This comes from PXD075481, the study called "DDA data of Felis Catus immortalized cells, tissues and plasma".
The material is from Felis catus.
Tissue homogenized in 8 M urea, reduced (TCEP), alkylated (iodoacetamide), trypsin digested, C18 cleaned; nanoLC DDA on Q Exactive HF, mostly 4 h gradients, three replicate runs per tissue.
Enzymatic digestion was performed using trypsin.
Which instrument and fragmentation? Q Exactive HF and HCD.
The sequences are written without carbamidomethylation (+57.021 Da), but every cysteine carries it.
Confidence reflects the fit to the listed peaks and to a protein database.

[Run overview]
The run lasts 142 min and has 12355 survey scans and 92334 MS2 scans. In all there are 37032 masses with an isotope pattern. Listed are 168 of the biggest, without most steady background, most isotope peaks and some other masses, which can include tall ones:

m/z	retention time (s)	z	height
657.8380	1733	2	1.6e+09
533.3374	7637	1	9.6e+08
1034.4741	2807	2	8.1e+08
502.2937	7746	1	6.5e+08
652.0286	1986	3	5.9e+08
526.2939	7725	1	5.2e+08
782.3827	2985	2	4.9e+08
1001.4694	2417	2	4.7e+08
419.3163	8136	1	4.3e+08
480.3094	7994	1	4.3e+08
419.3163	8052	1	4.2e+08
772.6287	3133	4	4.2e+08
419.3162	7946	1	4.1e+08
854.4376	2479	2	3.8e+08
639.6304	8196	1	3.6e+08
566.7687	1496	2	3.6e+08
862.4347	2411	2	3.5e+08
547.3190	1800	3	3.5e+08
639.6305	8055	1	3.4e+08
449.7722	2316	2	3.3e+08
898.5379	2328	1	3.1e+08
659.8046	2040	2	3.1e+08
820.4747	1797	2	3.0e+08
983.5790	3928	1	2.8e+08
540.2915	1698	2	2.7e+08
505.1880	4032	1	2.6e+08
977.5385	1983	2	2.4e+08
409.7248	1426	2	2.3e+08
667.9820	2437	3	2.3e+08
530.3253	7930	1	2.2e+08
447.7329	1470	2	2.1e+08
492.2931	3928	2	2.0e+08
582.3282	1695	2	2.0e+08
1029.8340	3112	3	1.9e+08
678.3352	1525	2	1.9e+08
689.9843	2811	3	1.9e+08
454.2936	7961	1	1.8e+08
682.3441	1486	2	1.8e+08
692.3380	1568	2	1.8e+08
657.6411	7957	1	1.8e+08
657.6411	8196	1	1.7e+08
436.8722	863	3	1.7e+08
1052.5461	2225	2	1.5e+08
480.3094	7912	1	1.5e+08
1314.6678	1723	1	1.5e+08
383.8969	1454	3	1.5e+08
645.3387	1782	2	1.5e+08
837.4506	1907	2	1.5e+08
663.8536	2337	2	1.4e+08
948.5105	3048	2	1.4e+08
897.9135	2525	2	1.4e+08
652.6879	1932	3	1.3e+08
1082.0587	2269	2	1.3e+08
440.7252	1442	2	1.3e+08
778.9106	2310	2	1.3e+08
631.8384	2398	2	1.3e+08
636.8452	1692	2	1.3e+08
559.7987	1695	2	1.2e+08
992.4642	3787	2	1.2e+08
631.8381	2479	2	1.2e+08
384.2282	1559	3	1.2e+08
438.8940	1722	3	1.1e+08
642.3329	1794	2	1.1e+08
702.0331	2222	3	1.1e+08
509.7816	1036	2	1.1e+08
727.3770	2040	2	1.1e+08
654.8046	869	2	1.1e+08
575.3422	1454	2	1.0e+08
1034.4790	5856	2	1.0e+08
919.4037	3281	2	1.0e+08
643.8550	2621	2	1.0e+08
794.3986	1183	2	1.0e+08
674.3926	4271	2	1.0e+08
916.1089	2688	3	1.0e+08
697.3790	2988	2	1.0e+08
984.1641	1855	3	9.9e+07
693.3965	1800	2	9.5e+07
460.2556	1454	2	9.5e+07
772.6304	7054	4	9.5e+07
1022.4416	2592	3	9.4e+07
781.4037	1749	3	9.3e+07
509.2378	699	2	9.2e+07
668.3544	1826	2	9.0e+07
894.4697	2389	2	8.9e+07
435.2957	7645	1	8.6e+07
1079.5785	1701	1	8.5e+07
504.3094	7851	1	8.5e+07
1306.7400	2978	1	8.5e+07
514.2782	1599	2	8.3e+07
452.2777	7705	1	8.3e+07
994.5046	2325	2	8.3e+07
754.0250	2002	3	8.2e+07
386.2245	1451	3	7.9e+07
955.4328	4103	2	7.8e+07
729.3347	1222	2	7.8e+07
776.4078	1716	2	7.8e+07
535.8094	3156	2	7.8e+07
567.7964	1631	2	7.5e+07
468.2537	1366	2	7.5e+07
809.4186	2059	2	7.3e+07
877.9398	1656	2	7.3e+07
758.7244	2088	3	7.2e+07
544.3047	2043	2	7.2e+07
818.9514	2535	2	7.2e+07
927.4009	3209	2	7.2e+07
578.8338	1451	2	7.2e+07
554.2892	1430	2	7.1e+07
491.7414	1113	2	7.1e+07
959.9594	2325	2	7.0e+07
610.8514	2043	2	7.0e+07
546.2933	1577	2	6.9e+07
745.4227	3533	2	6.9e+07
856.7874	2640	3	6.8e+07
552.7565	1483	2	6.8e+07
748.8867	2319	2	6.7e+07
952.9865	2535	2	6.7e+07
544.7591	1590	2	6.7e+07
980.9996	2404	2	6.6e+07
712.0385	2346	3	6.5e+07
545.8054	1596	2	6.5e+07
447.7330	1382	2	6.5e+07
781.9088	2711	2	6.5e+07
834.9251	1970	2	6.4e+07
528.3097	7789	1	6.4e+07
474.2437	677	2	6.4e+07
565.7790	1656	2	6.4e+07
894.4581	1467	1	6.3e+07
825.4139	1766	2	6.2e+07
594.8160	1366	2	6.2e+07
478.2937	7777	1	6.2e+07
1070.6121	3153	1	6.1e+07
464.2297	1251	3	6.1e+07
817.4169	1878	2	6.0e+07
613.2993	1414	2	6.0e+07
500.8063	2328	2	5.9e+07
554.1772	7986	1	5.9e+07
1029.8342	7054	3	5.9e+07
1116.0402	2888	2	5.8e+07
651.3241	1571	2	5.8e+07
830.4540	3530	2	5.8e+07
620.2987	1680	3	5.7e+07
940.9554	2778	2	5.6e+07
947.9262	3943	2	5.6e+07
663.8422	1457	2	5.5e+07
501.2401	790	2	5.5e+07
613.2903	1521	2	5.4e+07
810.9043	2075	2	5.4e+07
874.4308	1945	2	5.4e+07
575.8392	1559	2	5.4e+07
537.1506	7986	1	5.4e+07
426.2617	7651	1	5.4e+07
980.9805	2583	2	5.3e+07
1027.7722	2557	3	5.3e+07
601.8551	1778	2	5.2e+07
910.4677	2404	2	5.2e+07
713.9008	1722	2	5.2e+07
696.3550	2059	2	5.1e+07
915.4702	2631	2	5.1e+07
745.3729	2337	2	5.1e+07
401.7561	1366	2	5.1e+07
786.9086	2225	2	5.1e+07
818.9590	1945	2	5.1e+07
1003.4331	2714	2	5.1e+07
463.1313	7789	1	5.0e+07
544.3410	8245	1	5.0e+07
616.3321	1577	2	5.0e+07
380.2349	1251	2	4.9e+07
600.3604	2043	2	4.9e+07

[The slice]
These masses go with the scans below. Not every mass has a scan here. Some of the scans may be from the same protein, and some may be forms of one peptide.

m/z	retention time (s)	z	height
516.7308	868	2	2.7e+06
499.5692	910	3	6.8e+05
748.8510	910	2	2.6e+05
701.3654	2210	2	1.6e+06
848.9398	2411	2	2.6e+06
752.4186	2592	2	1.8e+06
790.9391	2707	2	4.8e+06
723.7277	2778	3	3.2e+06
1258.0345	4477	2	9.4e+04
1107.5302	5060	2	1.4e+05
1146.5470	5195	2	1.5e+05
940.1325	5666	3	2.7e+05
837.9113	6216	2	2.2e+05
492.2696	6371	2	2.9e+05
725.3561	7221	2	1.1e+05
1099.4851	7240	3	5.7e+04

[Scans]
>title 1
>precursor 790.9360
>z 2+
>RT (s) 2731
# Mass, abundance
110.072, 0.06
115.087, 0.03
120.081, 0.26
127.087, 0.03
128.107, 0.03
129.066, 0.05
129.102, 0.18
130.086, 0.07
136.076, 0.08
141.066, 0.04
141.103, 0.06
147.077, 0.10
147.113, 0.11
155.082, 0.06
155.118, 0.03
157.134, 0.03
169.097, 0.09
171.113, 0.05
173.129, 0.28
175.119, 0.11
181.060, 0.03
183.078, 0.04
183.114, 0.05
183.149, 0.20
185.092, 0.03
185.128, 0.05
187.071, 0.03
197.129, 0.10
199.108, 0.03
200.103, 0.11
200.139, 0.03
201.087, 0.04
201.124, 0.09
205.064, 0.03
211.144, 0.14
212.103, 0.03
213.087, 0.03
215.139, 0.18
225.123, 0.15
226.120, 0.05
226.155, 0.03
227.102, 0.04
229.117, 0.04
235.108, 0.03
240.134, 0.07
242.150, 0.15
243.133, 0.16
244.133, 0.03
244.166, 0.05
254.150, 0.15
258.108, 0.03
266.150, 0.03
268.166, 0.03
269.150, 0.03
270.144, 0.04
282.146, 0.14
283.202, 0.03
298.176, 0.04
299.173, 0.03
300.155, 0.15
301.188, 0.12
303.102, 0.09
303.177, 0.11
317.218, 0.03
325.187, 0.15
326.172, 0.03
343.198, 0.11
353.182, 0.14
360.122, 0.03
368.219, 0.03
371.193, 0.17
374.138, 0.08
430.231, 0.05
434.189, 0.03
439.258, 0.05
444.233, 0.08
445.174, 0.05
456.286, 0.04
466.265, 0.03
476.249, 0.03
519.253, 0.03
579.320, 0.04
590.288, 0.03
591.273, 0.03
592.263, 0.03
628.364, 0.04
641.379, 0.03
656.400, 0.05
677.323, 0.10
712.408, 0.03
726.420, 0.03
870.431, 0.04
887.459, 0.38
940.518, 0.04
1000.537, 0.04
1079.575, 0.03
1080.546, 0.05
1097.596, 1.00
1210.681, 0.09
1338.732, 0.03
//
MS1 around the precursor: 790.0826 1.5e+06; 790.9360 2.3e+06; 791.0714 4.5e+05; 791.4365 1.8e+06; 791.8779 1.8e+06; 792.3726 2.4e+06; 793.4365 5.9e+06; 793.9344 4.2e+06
Interpreted peaks: 175.119 y1 | 215.139 a2 | 225.123 b2-H2O | 242.150 int. LGA | 243.133 b2 | 282.146 b3-H2O | 298.176 int. PLS | 300.155 b3 | 303.177 y2 | 343.198 a4 | 353.182 b4-H2O | 371.193 b4 | 444.233 y8++ | 466.265 b5-H2O | 519.253 y4 | 590.288 y5 | 677.323 y6 | 726.420 y14++ | 870.431 y8-NH3 | 887.459 y8 | 1000.537 y9 | 1079.575 y10-H2O | 1097.596 y10 | 1210.681 y11 | 1338.732 y13
Candidate sequences:
1) ELGALPLPLSASEQR (confidence 99%)
Source protein: t-SNARE coiled-coil homology domain-containing protein (STX12, A0ABI7YZ35)

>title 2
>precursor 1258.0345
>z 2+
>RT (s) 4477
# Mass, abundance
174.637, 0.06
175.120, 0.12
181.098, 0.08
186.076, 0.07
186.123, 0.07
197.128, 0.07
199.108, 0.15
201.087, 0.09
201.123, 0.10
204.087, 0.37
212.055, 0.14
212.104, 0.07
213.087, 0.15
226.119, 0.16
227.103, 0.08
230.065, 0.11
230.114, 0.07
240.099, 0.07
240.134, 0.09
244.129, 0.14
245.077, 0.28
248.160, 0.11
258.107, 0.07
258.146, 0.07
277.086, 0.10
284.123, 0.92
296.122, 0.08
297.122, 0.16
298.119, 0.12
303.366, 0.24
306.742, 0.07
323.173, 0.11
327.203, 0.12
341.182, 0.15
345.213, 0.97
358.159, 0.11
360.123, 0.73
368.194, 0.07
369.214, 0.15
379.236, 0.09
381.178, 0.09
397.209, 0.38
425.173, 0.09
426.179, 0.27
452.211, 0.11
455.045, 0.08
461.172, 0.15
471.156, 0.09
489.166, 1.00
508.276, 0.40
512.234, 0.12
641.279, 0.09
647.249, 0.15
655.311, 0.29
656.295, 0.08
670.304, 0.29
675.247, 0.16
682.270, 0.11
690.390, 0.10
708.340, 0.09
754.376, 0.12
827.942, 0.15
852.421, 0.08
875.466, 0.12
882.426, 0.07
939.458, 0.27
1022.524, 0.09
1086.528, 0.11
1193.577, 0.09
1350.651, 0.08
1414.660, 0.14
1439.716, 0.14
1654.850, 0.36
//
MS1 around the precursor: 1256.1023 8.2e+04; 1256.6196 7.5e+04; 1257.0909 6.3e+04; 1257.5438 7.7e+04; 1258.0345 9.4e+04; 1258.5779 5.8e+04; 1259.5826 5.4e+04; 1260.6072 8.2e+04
Interpreted peaks: 248.160 y2 | 298.119 b2-NH3 | 327.203 y3-H2O | 345.213 y3 | 426.179 b3-NH3 | 508.276 y4 | 655.311 y5 | 754.376 y6 | 875.466 y9-CH4SO | 939.458 y9 | 1022.524 y10-CH4SO | 1086.528 y10 | 1414.660 y13
Candidate sequences:
1) QWQPDMEWAEQFGGAVM(+15.99)YPTK (confidence 90%)
Source protein: NADH dehydrogenase [ubiquinone] iron-sulfur protein 2, mitochondrial (NDUFS2, A0ABI7XZL4)

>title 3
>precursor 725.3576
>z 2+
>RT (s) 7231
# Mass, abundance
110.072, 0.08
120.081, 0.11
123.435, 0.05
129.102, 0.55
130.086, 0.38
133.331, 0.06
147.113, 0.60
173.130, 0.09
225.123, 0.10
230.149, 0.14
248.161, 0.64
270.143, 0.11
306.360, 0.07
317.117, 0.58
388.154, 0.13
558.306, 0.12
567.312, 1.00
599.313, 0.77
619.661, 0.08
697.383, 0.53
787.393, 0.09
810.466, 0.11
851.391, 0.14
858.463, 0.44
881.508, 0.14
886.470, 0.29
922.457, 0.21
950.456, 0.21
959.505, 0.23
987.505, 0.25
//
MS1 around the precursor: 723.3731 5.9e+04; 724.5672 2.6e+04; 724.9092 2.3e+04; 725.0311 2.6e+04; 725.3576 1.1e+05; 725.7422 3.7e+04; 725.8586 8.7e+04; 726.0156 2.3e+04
Interpreted peaks: 129.102 y1-H2O | 130.086 y1-NH3 | 147.113 y1 | 230.149 y2-H2O | 248.161 y2 | 599.313 y5 | 922.457 a8 | 950.456 b8
Candidate sequences:
1) RSSM(+15.99)SRQTYSTK via the M+2 peak (confidence 85%)
Source protein: IF rod domain-containing protein (KRT79, A0ABI8ALN1)

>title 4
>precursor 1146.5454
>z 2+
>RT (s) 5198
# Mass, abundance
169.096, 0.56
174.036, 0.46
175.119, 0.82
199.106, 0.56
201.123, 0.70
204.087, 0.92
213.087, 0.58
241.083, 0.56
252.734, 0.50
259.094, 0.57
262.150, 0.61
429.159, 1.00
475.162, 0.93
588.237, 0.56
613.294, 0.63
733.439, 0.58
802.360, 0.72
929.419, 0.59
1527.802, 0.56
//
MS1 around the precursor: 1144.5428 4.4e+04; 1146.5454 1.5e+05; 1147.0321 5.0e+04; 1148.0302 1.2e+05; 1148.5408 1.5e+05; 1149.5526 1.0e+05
Interpreted peaks: none made
Candidate sequences: no reliable match

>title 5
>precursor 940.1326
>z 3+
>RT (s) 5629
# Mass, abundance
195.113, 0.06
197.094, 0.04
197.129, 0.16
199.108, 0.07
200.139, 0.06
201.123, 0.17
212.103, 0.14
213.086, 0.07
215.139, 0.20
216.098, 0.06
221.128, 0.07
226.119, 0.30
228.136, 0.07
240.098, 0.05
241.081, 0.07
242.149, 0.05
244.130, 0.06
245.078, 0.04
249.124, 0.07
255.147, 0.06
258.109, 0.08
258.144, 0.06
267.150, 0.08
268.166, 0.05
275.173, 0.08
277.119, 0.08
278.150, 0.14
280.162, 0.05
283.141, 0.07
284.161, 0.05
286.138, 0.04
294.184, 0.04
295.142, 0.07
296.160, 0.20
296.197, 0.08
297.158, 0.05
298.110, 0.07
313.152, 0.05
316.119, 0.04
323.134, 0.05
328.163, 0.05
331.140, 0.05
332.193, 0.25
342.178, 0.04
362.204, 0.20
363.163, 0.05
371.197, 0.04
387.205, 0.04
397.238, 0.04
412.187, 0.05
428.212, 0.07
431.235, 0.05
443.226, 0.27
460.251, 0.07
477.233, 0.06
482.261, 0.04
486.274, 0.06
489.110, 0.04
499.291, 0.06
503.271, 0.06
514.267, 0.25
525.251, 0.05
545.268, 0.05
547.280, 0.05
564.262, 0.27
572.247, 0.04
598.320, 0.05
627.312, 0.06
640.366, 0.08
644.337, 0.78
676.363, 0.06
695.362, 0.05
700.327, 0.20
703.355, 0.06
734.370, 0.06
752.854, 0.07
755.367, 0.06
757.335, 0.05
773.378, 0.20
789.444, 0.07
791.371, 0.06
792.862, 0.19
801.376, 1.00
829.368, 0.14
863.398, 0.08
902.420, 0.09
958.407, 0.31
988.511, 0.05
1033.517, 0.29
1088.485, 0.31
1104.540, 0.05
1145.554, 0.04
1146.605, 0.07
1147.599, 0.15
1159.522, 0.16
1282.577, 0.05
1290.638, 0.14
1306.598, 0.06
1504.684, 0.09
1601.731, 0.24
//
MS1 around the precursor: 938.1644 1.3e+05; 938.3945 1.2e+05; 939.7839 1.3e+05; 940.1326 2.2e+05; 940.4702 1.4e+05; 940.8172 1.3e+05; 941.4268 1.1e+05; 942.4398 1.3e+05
Interpreted peaks: 200.139 y2-H2O | 201.123 y2-NH3 | 258.144 a3 | 275.173 y3 | 286.138 b3 | 362.204 y4 | 477.233 y5 | 564.262 y6 | 640.366 b7 | 734.370 y8 | 863.398 y9 | 1033.517 y11 | 1145.554 y24++ | 1146.605 y12 | 1147.599 y12 iso1
Candidate sequences:
1) VGEAGLLSVDCSEAGPGALGLEAVSDSGAK via the M+2 peak (confidence 90%)
Source protein: Calponin-homology (CH) domain-containing protein (FLNB, A0ABI7YC43)

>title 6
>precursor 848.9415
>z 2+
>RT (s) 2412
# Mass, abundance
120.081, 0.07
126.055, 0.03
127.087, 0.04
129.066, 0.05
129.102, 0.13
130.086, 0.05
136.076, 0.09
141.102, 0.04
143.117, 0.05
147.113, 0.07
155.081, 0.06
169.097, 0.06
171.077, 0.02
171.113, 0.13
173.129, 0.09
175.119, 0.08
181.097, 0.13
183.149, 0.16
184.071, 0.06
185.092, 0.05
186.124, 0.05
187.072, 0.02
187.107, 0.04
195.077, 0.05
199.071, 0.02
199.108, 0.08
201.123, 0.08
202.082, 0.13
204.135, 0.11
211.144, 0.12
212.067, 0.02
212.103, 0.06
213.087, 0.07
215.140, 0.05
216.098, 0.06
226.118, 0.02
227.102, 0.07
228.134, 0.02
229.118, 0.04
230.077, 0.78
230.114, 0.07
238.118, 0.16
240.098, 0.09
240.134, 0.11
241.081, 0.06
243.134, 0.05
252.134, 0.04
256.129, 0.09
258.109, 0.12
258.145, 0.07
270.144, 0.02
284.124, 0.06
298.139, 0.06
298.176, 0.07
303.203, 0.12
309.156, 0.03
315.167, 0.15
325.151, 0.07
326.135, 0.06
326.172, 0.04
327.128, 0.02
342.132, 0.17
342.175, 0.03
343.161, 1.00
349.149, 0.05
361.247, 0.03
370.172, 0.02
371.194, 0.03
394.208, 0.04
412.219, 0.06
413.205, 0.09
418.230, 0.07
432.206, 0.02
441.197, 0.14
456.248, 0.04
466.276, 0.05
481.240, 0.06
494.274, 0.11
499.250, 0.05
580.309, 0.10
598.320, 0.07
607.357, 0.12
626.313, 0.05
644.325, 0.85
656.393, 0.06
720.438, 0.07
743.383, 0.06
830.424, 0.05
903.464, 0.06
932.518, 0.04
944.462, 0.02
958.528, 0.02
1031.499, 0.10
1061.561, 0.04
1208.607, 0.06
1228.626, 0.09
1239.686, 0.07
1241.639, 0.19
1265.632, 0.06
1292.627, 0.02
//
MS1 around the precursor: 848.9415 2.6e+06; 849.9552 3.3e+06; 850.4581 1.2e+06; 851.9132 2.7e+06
Interpreted peaks: 129.102 y1-H2O | 130.086 y1-NH3 | 147.113 y1 | 173.129 int. LS-CO | 183.149 int. LP-CO | 186.124 y2-H2O | 187.107 y2-NH3 | 199.108 int. PE-CO | 201.123 int. LS | 202.082 a2 | 204.135 y2 | 211.144 int. LP | 212.067 b2-H2O | 227.102 int. PE | 229.118 int. DI | 230.077 b2 | 298.176 int. PLS | 303.203 y3 | 315.167 a3 | 325.151 b3-H2O | 326.135 b3-NH3 | 326.172 int. VPE | 342.132 int. PED | 343.161 b3 | 412.219 int. PLSN | 413.205 int. SVPE | 418.230 y4 | 441.197 int. VPED | 456.248 b4 | 499.250 int. PLSNS | 598.320 int. PLSNSV | 626.313 y6-H2O | 644.325 y6 | 830.424 y8 | 944.462 y9 | 1031.499 y10 | 1241.639 y12
Candidate sequences:
1) NDILPLSNSVPEDVGK (confidence 99%)
Source protein: SGTA homodimerisation domain-containing protein (SGTB, A0ABI7ZKG2)

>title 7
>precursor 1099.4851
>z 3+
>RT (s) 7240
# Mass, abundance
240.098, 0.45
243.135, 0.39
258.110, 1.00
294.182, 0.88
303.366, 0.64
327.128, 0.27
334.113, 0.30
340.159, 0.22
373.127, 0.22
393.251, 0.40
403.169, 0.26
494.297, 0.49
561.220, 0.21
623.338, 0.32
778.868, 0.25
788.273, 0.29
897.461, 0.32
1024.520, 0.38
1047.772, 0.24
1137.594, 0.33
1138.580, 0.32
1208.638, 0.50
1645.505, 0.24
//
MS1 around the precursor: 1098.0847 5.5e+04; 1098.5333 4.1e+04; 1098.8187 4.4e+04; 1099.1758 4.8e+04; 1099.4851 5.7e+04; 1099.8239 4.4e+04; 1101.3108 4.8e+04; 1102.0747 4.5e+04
Interpreted peaks: 240.098 b2-H2O | 243.135 int. LE | 258.110 b2 | 294.182 y2 | 327.128 b3-H2O | 393.251 y3 | 403.169 int. CLE | 494.297 y4 | 623.338 y5 | 1024.520 y8 | 1137.594 y9 | 1208.638 y10
Candidate sequences:
1) EQSQM(+15.99)DAYTSDEQESLEVAIQCLETVFK via the M+2 peak (confidence 50%)
2) EQSQ(+0.98)M(+15.99)DAYTSDEQESLEVAIQCLETVFK via the M+1 peak (confidence 20%)
3) EQSQM(+15.99)DAYTSDEQ(+0.98)ESLEVAIQCLETVFK via the M+1 peak (confidence 15%)
Source protein: SGTA homodimerisation domain-containing protein (SGTB, A0ABI7ZKG2)

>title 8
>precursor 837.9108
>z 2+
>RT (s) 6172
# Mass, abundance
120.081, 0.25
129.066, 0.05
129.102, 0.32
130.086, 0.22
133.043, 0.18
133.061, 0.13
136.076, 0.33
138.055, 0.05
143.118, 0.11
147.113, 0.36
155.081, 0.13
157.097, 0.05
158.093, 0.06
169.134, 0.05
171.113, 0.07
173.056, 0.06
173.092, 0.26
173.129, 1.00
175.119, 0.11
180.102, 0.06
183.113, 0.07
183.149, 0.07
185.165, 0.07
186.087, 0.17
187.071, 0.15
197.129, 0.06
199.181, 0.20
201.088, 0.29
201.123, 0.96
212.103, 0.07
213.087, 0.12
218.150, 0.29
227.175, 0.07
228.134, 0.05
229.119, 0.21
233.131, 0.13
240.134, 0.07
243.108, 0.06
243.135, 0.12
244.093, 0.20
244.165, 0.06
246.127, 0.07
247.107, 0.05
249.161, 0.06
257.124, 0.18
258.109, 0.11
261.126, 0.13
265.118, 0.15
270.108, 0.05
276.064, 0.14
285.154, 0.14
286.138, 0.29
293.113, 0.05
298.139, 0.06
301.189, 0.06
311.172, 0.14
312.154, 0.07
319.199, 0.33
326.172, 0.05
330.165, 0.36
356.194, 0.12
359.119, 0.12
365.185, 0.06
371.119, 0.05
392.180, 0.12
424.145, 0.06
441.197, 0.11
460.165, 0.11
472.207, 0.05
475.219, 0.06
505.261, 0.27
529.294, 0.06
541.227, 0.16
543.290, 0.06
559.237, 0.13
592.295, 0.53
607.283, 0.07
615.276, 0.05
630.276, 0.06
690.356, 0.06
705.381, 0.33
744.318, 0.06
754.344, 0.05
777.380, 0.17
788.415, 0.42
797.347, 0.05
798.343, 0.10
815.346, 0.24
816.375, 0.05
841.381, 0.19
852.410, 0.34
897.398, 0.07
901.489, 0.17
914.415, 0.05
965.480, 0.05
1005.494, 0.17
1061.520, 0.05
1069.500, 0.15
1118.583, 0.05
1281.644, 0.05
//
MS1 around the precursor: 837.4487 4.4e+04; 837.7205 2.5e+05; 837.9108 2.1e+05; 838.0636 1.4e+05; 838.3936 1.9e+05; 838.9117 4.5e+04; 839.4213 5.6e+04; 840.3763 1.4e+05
Interpreted peaks: 120.081 F immonium | 129.102 y1-H2O | 130.086 y1-NH3 | 136.076 Y immonium | 147.113 y1 | 173.129 a2 | 183.113 b2-H2O | 201.123 b2 | 218.150 y2 | 301.189 y3-CH4SO | 312.154 b3-H2O | 330.165 b3 | 365.185 y3 | 392.180 int. YLD | 475.219 b4-H2O | 505.261 int. YLDL | 543.290 y5-CH4SO | 607.283 y5 | 690.356 y6-CH4SO | 754.344 y6 | 841.381 y7 | 1005.494 y9-CH4SO | 1069.500 y9 | 1118.583 y10-CH4SO | 1281.644 y11-CH4SO
Candidate sequences:
1) SLEYLDLSFNQM(+15.99)AK (confidence 99%)
Source protein: Lumican (LUM, A0ABI7X670)

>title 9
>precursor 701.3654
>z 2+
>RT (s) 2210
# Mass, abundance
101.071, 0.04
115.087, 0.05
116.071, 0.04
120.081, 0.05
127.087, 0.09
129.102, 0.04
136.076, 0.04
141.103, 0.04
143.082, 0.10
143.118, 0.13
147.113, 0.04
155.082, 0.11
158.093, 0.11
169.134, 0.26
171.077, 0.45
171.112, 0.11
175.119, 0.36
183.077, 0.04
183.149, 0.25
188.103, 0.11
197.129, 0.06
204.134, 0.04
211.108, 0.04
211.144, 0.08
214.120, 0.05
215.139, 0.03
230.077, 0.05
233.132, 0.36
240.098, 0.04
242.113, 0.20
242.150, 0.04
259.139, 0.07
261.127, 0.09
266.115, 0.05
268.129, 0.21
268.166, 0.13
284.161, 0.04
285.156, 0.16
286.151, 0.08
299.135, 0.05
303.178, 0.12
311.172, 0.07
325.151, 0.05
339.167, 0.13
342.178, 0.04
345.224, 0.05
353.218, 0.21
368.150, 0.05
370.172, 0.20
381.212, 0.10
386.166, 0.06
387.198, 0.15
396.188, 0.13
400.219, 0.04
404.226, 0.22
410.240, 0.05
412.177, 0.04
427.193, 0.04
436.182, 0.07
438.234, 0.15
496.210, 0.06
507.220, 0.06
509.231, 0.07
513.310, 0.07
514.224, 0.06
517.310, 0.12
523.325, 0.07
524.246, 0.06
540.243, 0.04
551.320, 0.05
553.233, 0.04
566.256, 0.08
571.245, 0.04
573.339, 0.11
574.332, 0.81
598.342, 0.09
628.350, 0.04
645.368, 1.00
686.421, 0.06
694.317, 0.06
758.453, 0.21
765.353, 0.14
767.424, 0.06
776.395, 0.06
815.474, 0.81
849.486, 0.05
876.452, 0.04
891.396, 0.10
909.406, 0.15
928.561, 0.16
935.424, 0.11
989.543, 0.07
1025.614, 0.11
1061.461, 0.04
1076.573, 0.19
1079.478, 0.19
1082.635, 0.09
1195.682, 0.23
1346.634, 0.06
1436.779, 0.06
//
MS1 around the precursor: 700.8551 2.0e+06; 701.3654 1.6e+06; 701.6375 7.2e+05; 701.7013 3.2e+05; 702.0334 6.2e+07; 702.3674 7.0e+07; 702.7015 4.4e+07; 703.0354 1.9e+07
Interpreted peaks: 101.071 Q immonium | 143.118 a2 | 158.093 y1-NH3 | 171.112 b2 | 175.119 y1 | 268.129 b3-NH3 | 285.156 b3 | 345.224 y3 | 381.212 b4-NH3
Candidate sequences:
1) IGNLQTDLSDGLR (confidence 25%)
Source protein: Calponin-homology (CH) domain-containing protein (FLNB, A0ABI7YC43), if the peptide is right

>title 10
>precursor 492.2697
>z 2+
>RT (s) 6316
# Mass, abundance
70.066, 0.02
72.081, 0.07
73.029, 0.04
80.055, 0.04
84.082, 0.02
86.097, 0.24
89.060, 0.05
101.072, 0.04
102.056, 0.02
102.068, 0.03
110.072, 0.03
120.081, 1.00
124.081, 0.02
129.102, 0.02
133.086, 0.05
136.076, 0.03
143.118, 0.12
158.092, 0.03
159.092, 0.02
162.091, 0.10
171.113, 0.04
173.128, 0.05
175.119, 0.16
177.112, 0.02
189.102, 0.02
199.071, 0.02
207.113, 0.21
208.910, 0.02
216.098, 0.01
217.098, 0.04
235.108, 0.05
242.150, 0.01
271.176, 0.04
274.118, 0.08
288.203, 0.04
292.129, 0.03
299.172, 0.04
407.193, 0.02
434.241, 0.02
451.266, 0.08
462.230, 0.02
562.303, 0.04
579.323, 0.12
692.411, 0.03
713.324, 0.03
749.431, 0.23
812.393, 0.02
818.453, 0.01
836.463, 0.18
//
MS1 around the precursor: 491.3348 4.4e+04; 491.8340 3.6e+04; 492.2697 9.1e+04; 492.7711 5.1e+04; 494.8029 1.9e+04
Interpreted peaks: 86.097 L/I immonium | 101.072 Q immonium | 120.081 F immonium | 136.076 Y immonium | 143.118 int. GL-CO | 158.092 y1-NH3 | 171.113 int. GL | 175.119 y1 | 207.113 a2 | 217.098 b2-H2O | 235.108 b2 | 242.150 int. LQ | 271.176 y2-NH3 | 274.118 b3-H2O | 288.203 y2 | 292.129 b3 | 299.172 int. GLQ | 434.241 y3-NH3 | 451.266 y3 | 562.303 y4-NH3 | 579.323 y4 | 692.411 y5 | 749.431 y6 | 818.453 y7-H2O | 836.463 y7
Candidate sequences:
1) FSGLQYLR (confidence 99%)
Source protein: Lumican (LUM, A0ABI7X670)

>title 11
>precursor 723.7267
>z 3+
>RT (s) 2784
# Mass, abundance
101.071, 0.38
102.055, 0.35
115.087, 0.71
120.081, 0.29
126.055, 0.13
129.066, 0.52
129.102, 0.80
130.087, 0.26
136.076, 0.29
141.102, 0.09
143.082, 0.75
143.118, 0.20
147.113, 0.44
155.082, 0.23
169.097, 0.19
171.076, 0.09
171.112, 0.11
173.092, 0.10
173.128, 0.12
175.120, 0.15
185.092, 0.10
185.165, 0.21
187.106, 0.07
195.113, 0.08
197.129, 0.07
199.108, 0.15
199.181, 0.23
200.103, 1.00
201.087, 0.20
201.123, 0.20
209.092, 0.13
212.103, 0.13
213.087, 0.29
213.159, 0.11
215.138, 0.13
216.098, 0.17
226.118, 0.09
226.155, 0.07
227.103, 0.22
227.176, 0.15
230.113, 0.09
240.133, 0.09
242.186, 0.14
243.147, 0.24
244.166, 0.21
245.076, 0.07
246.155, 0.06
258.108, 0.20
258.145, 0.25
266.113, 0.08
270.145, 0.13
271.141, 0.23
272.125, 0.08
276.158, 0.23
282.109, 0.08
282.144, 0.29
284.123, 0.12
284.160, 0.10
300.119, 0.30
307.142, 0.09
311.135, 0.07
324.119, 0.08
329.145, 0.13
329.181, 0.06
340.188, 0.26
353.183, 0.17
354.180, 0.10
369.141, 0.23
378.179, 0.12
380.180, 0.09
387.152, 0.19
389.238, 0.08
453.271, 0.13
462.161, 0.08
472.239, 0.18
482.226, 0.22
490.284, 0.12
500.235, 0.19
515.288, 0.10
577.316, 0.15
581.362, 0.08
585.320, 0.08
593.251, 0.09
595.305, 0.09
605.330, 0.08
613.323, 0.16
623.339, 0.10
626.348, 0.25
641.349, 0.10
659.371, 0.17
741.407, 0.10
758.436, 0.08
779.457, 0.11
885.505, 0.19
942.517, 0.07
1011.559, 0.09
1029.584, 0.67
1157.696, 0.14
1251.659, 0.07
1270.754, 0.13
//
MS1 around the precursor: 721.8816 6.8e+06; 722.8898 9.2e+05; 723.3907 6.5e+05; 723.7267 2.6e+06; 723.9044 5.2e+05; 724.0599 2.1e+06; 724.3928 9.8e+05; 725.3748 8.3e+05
Interpreted peaks: 102.055 E immonium | 115.087 a2 | 129.102 y1-H2O | 130.087 y1-NH3 | 143.082 b2 | 147.113 y1 | 200.103 b3 | 243.147 a4 | 258.108 int. GAE | 258.145 y2-H2O | 271.141 b4 | 276.158 y2 | 282.109 int. PDS-H2O | 300.119 int. PDS | 329.145 int. AGAE | 340.188 int. PEL | 387.152 int. PDSS | 389.238 y3 | 453.271 int. PELL | 490.284 y4 | 500.235 int. PDSSI | 515.288 y9++ | 577.316 y5 | 613.323 int. PDSSIL | 641.349 int. PELLST | 779.457 y14++ | 885.505 y16++ | 1011.559 y9-H2O | 1029.584 y9 | 1157.696 y10 | 1270.754 y11
Candidate sequences:
1) AAGAEPDSSILKPELLSTIEK (confidence 99%)
Source protein: UBX domain-containing protein (UBXN6, A0ABI8AR73)

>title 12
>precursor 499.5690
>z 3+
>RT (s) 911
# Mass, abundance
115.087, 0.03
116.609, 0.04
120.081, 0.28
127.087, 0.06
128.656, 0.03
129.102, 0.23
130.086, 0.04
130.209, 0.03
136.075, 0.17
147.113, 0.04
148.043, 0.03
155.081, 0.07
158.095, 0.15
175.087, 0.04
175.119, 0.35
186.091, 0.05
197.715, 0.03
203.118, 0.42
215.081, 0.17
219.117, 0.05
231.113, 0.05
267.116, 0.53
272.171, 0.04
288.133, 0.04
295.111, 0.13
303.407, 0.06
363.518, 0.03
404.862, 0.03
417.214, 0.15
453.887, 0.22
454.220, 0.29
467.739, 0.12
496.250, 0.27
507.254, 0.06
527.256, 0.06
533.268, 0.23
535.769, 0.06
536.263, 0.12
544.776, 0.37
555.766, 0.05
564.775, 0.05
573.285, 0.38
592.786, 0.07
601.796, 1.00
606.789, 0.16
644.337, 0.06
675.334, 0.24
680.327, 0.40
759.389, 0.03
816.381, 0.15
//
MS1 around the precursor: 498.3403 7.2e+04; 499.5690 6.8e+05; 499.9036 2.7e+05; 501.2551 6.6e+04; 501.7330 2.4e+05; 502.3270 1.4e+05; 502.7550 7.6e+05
Interpreted peaks: 120.081 F immonium | 127.087 int. GP-CO | 155.081 int. GP | 175.119 y1 | 231.113 b2-CH4SO | 267.116 a2 | 288.133 b3-CH4SO | 295.111 b2 | 417.214 y8++ | 467.739 y9++ | 496.250 y10++ | 533.268 y5 | 535.769 y11-H2O++ | 536.263 y11-NH3++ | 544.776 y11++ | 564.775 y12-NH3++ | 573.285 y12++ | 592.786 y13-H2O++ | 601.796 y13++ | 675.334 y14++
Candidate sequences:
1) M(+15.99)FGGPGTGSRPSSSR (confidence 99%)
Source protein: Vimentin (VIM, A0ABI7YXG4)

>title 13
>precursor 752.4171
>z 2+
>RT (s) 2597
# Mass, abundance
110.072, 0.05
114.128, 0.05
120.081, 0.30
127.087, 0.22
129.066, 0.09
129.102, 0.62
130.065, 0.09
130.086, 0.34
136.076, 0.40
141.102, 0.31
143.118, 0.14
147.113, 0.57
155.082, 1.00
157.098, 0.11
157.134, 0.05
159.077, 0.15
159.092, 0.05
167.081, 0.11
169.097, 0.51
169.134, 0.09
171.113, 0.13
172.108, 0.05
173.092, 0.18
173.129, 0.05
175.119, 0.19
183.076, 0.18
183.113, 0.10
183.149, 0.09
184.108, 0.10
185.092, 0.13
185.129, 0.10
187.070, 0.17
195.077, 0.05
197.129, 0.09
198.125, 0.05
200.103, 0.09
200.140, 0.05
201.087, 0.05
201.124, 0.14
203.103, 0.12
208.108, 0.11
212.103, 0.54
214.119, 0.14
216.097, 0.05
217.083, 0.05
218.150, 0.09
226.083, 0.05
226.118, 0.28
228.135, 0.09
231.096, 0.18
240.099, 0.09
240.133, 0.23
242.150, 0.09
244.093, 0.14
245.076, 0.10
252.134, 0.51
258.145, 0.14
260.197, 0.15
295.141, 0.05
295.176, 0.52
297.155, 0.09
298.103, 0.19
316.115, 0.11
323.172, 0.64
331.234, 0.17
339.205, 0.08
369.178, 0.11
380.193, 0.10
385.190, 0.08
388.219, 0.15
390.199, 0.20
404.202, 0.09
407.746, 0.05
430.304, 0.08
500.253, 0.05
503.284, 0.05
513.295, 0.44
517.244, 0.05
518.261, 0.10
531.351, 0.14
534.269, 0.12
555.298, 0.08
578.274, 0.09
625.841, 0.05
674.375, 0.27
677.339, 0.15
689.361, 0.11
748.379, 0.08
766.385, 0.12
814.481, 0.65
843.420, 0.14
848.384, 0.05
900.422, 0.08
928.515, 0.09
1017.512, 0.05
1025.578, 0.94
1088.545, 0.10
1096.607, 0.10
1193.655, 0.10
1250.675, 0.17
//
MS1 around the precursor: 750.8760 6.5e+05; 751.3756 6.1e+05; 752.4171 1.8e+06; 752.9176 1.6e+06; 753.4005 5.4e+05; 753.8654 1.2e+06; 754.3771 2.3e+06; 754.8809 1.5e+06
Interpreted peaks: 129.102 a2 | 130.086 y1-NH3 | 147.113 y1 | 157.098 b2 | 159.092 W immonium | 226.118 int. GPA | 252.134 int. PGP | 260.197 y2 | 323.172 int. PGPA | 331.234 y3 | 380.193 int. PAPN | 385.190 int. PWT | 407.746 y7++ | 430.304 y4 | 513.295 y9++ | 531.351 y5 | 534.269 int. PGPAPN | 625.841 y12++ | 674.375 y13++ | 814.481 y7 | 928.515 y8 | 1025.578 y9 | 1096.607 y10 | 1193.655 y11 | 1250.675 y12
Candidate sequences:
1) GVPGPAPNPWTVALK (confidence 99%)
Source protein: Ig-like domain-containing protein (LOC102902050, A0ABI7XRV1)

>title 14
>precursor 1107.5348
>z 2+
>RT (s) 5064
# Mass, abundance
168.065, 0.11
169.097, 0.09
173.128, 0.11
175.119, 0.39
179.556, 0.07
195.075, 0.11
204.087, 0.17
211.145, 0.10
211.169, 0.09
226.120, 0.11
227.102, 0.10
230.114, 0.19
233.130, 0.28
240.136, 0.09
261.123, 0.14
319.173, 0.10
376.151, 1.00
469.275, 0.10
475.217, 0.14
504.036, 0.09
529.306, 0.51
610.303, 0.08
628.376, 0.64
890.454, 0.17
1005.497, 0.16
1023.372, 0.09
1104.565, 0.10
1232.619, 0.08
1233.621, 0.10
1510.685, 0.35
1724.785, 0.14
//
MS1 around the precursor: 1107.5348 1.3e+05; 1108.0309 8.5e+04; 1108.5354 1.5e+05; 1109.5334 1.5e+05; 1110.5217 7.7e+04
Interpreted peaks: 175.119 y1 | 230.114 b2 | 319.173 y3 | 376.151 int. PYD | 475.217 int. PYDV | 529.306 y5 | 628.376 y6 | 1005.497 y9 | 1104.565 y10 | 1232.619 y11 | 1233.621 y11 iso1 | 1724.785 y15
Candidate sequences:
1) TQPYDVYDQVDFDVPIGSR (confidence 99%)
Source protein: NADH dehydrogenase [ubiquinone] iron-sulfur protein 2, mitochondrial (NDUFS2, A0ABI7XZL4)

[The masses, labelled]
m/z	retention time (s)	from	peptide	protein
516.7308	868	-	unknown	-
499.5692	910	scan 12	M(+15.99)FGGPGTGSRPSSSR	VIM
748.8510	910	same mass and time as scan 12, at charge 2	M(+15.99)FGGPGTGSRPSSSR	VIM
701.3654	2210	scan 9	IGNLQTDLSDGLR (only a guess)	FLNB, if the peptide is right
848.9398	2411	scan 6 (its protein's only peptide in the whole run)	NDILPLSNSVPEDVGK	SGTB (rests on one peptide)
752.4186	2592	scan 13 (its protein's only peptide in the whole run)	GVPGPAPNPWTVALK	Ig-like domain-containing protein (A0ABI7XRV1) (rests on one peptide)
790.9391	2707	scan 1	ELGALPLPLSASEQR	STX12
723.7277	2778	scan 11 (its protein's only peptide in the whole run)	AAGAEPDSSILKPELLSTIEK	UBXN6 (rests on one peptide)
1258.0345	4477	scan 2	QWQPDMEWAEQFGGAVM(+15.99)YPTK	NDUFS2
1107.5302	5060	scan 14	TQPYDVYDQVDFDVPIGSR	NDUFS2
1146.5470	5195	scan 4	unknown	-
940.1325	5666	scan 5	VGEAGLLSVDCSEAGPGALGLEAVSDSGAK via the M+2 peak	FLNB
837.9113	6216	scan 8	SLEYLDLSFNQM(+15.99)AK	LUM
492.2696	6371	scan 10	FSGLQYLR	LUM
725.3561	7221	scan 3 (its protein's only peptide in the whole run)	RSSM(+15.99)SRQTYSTK via the M+2 peak	KRT79 (rests on one peptide)
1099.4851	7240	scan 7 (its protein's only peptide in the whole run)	EQSQM(+15.99)DAYTSDEQESLEVAIQCLETVFK via the M+2 peak (uncertain)	SGTB (rests on one peptide)

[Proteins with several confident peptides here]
- Scans 2 and 14: 2 peptides of NADH dehydrogenase [ubiquinone] iron-sulfur protein 2, mitochondrial (NDUFS2, A0ABI7XZL4). These scans cover residues 62-82 and 331-349 of its 489 residues.
- Scans 6 and 7: 2 peptides of SGTA homodimerisation domain-containing protein (SGTB, A0ABI7ZKG2). These scans cover residues 17-44 and 69-84 of its 304 residues.
- Scans 8 and 10: 2 peptides of Lumican (LUM, A0ABI7X670). These scans cover residues 186-199 and 229-236 of its 339 residues.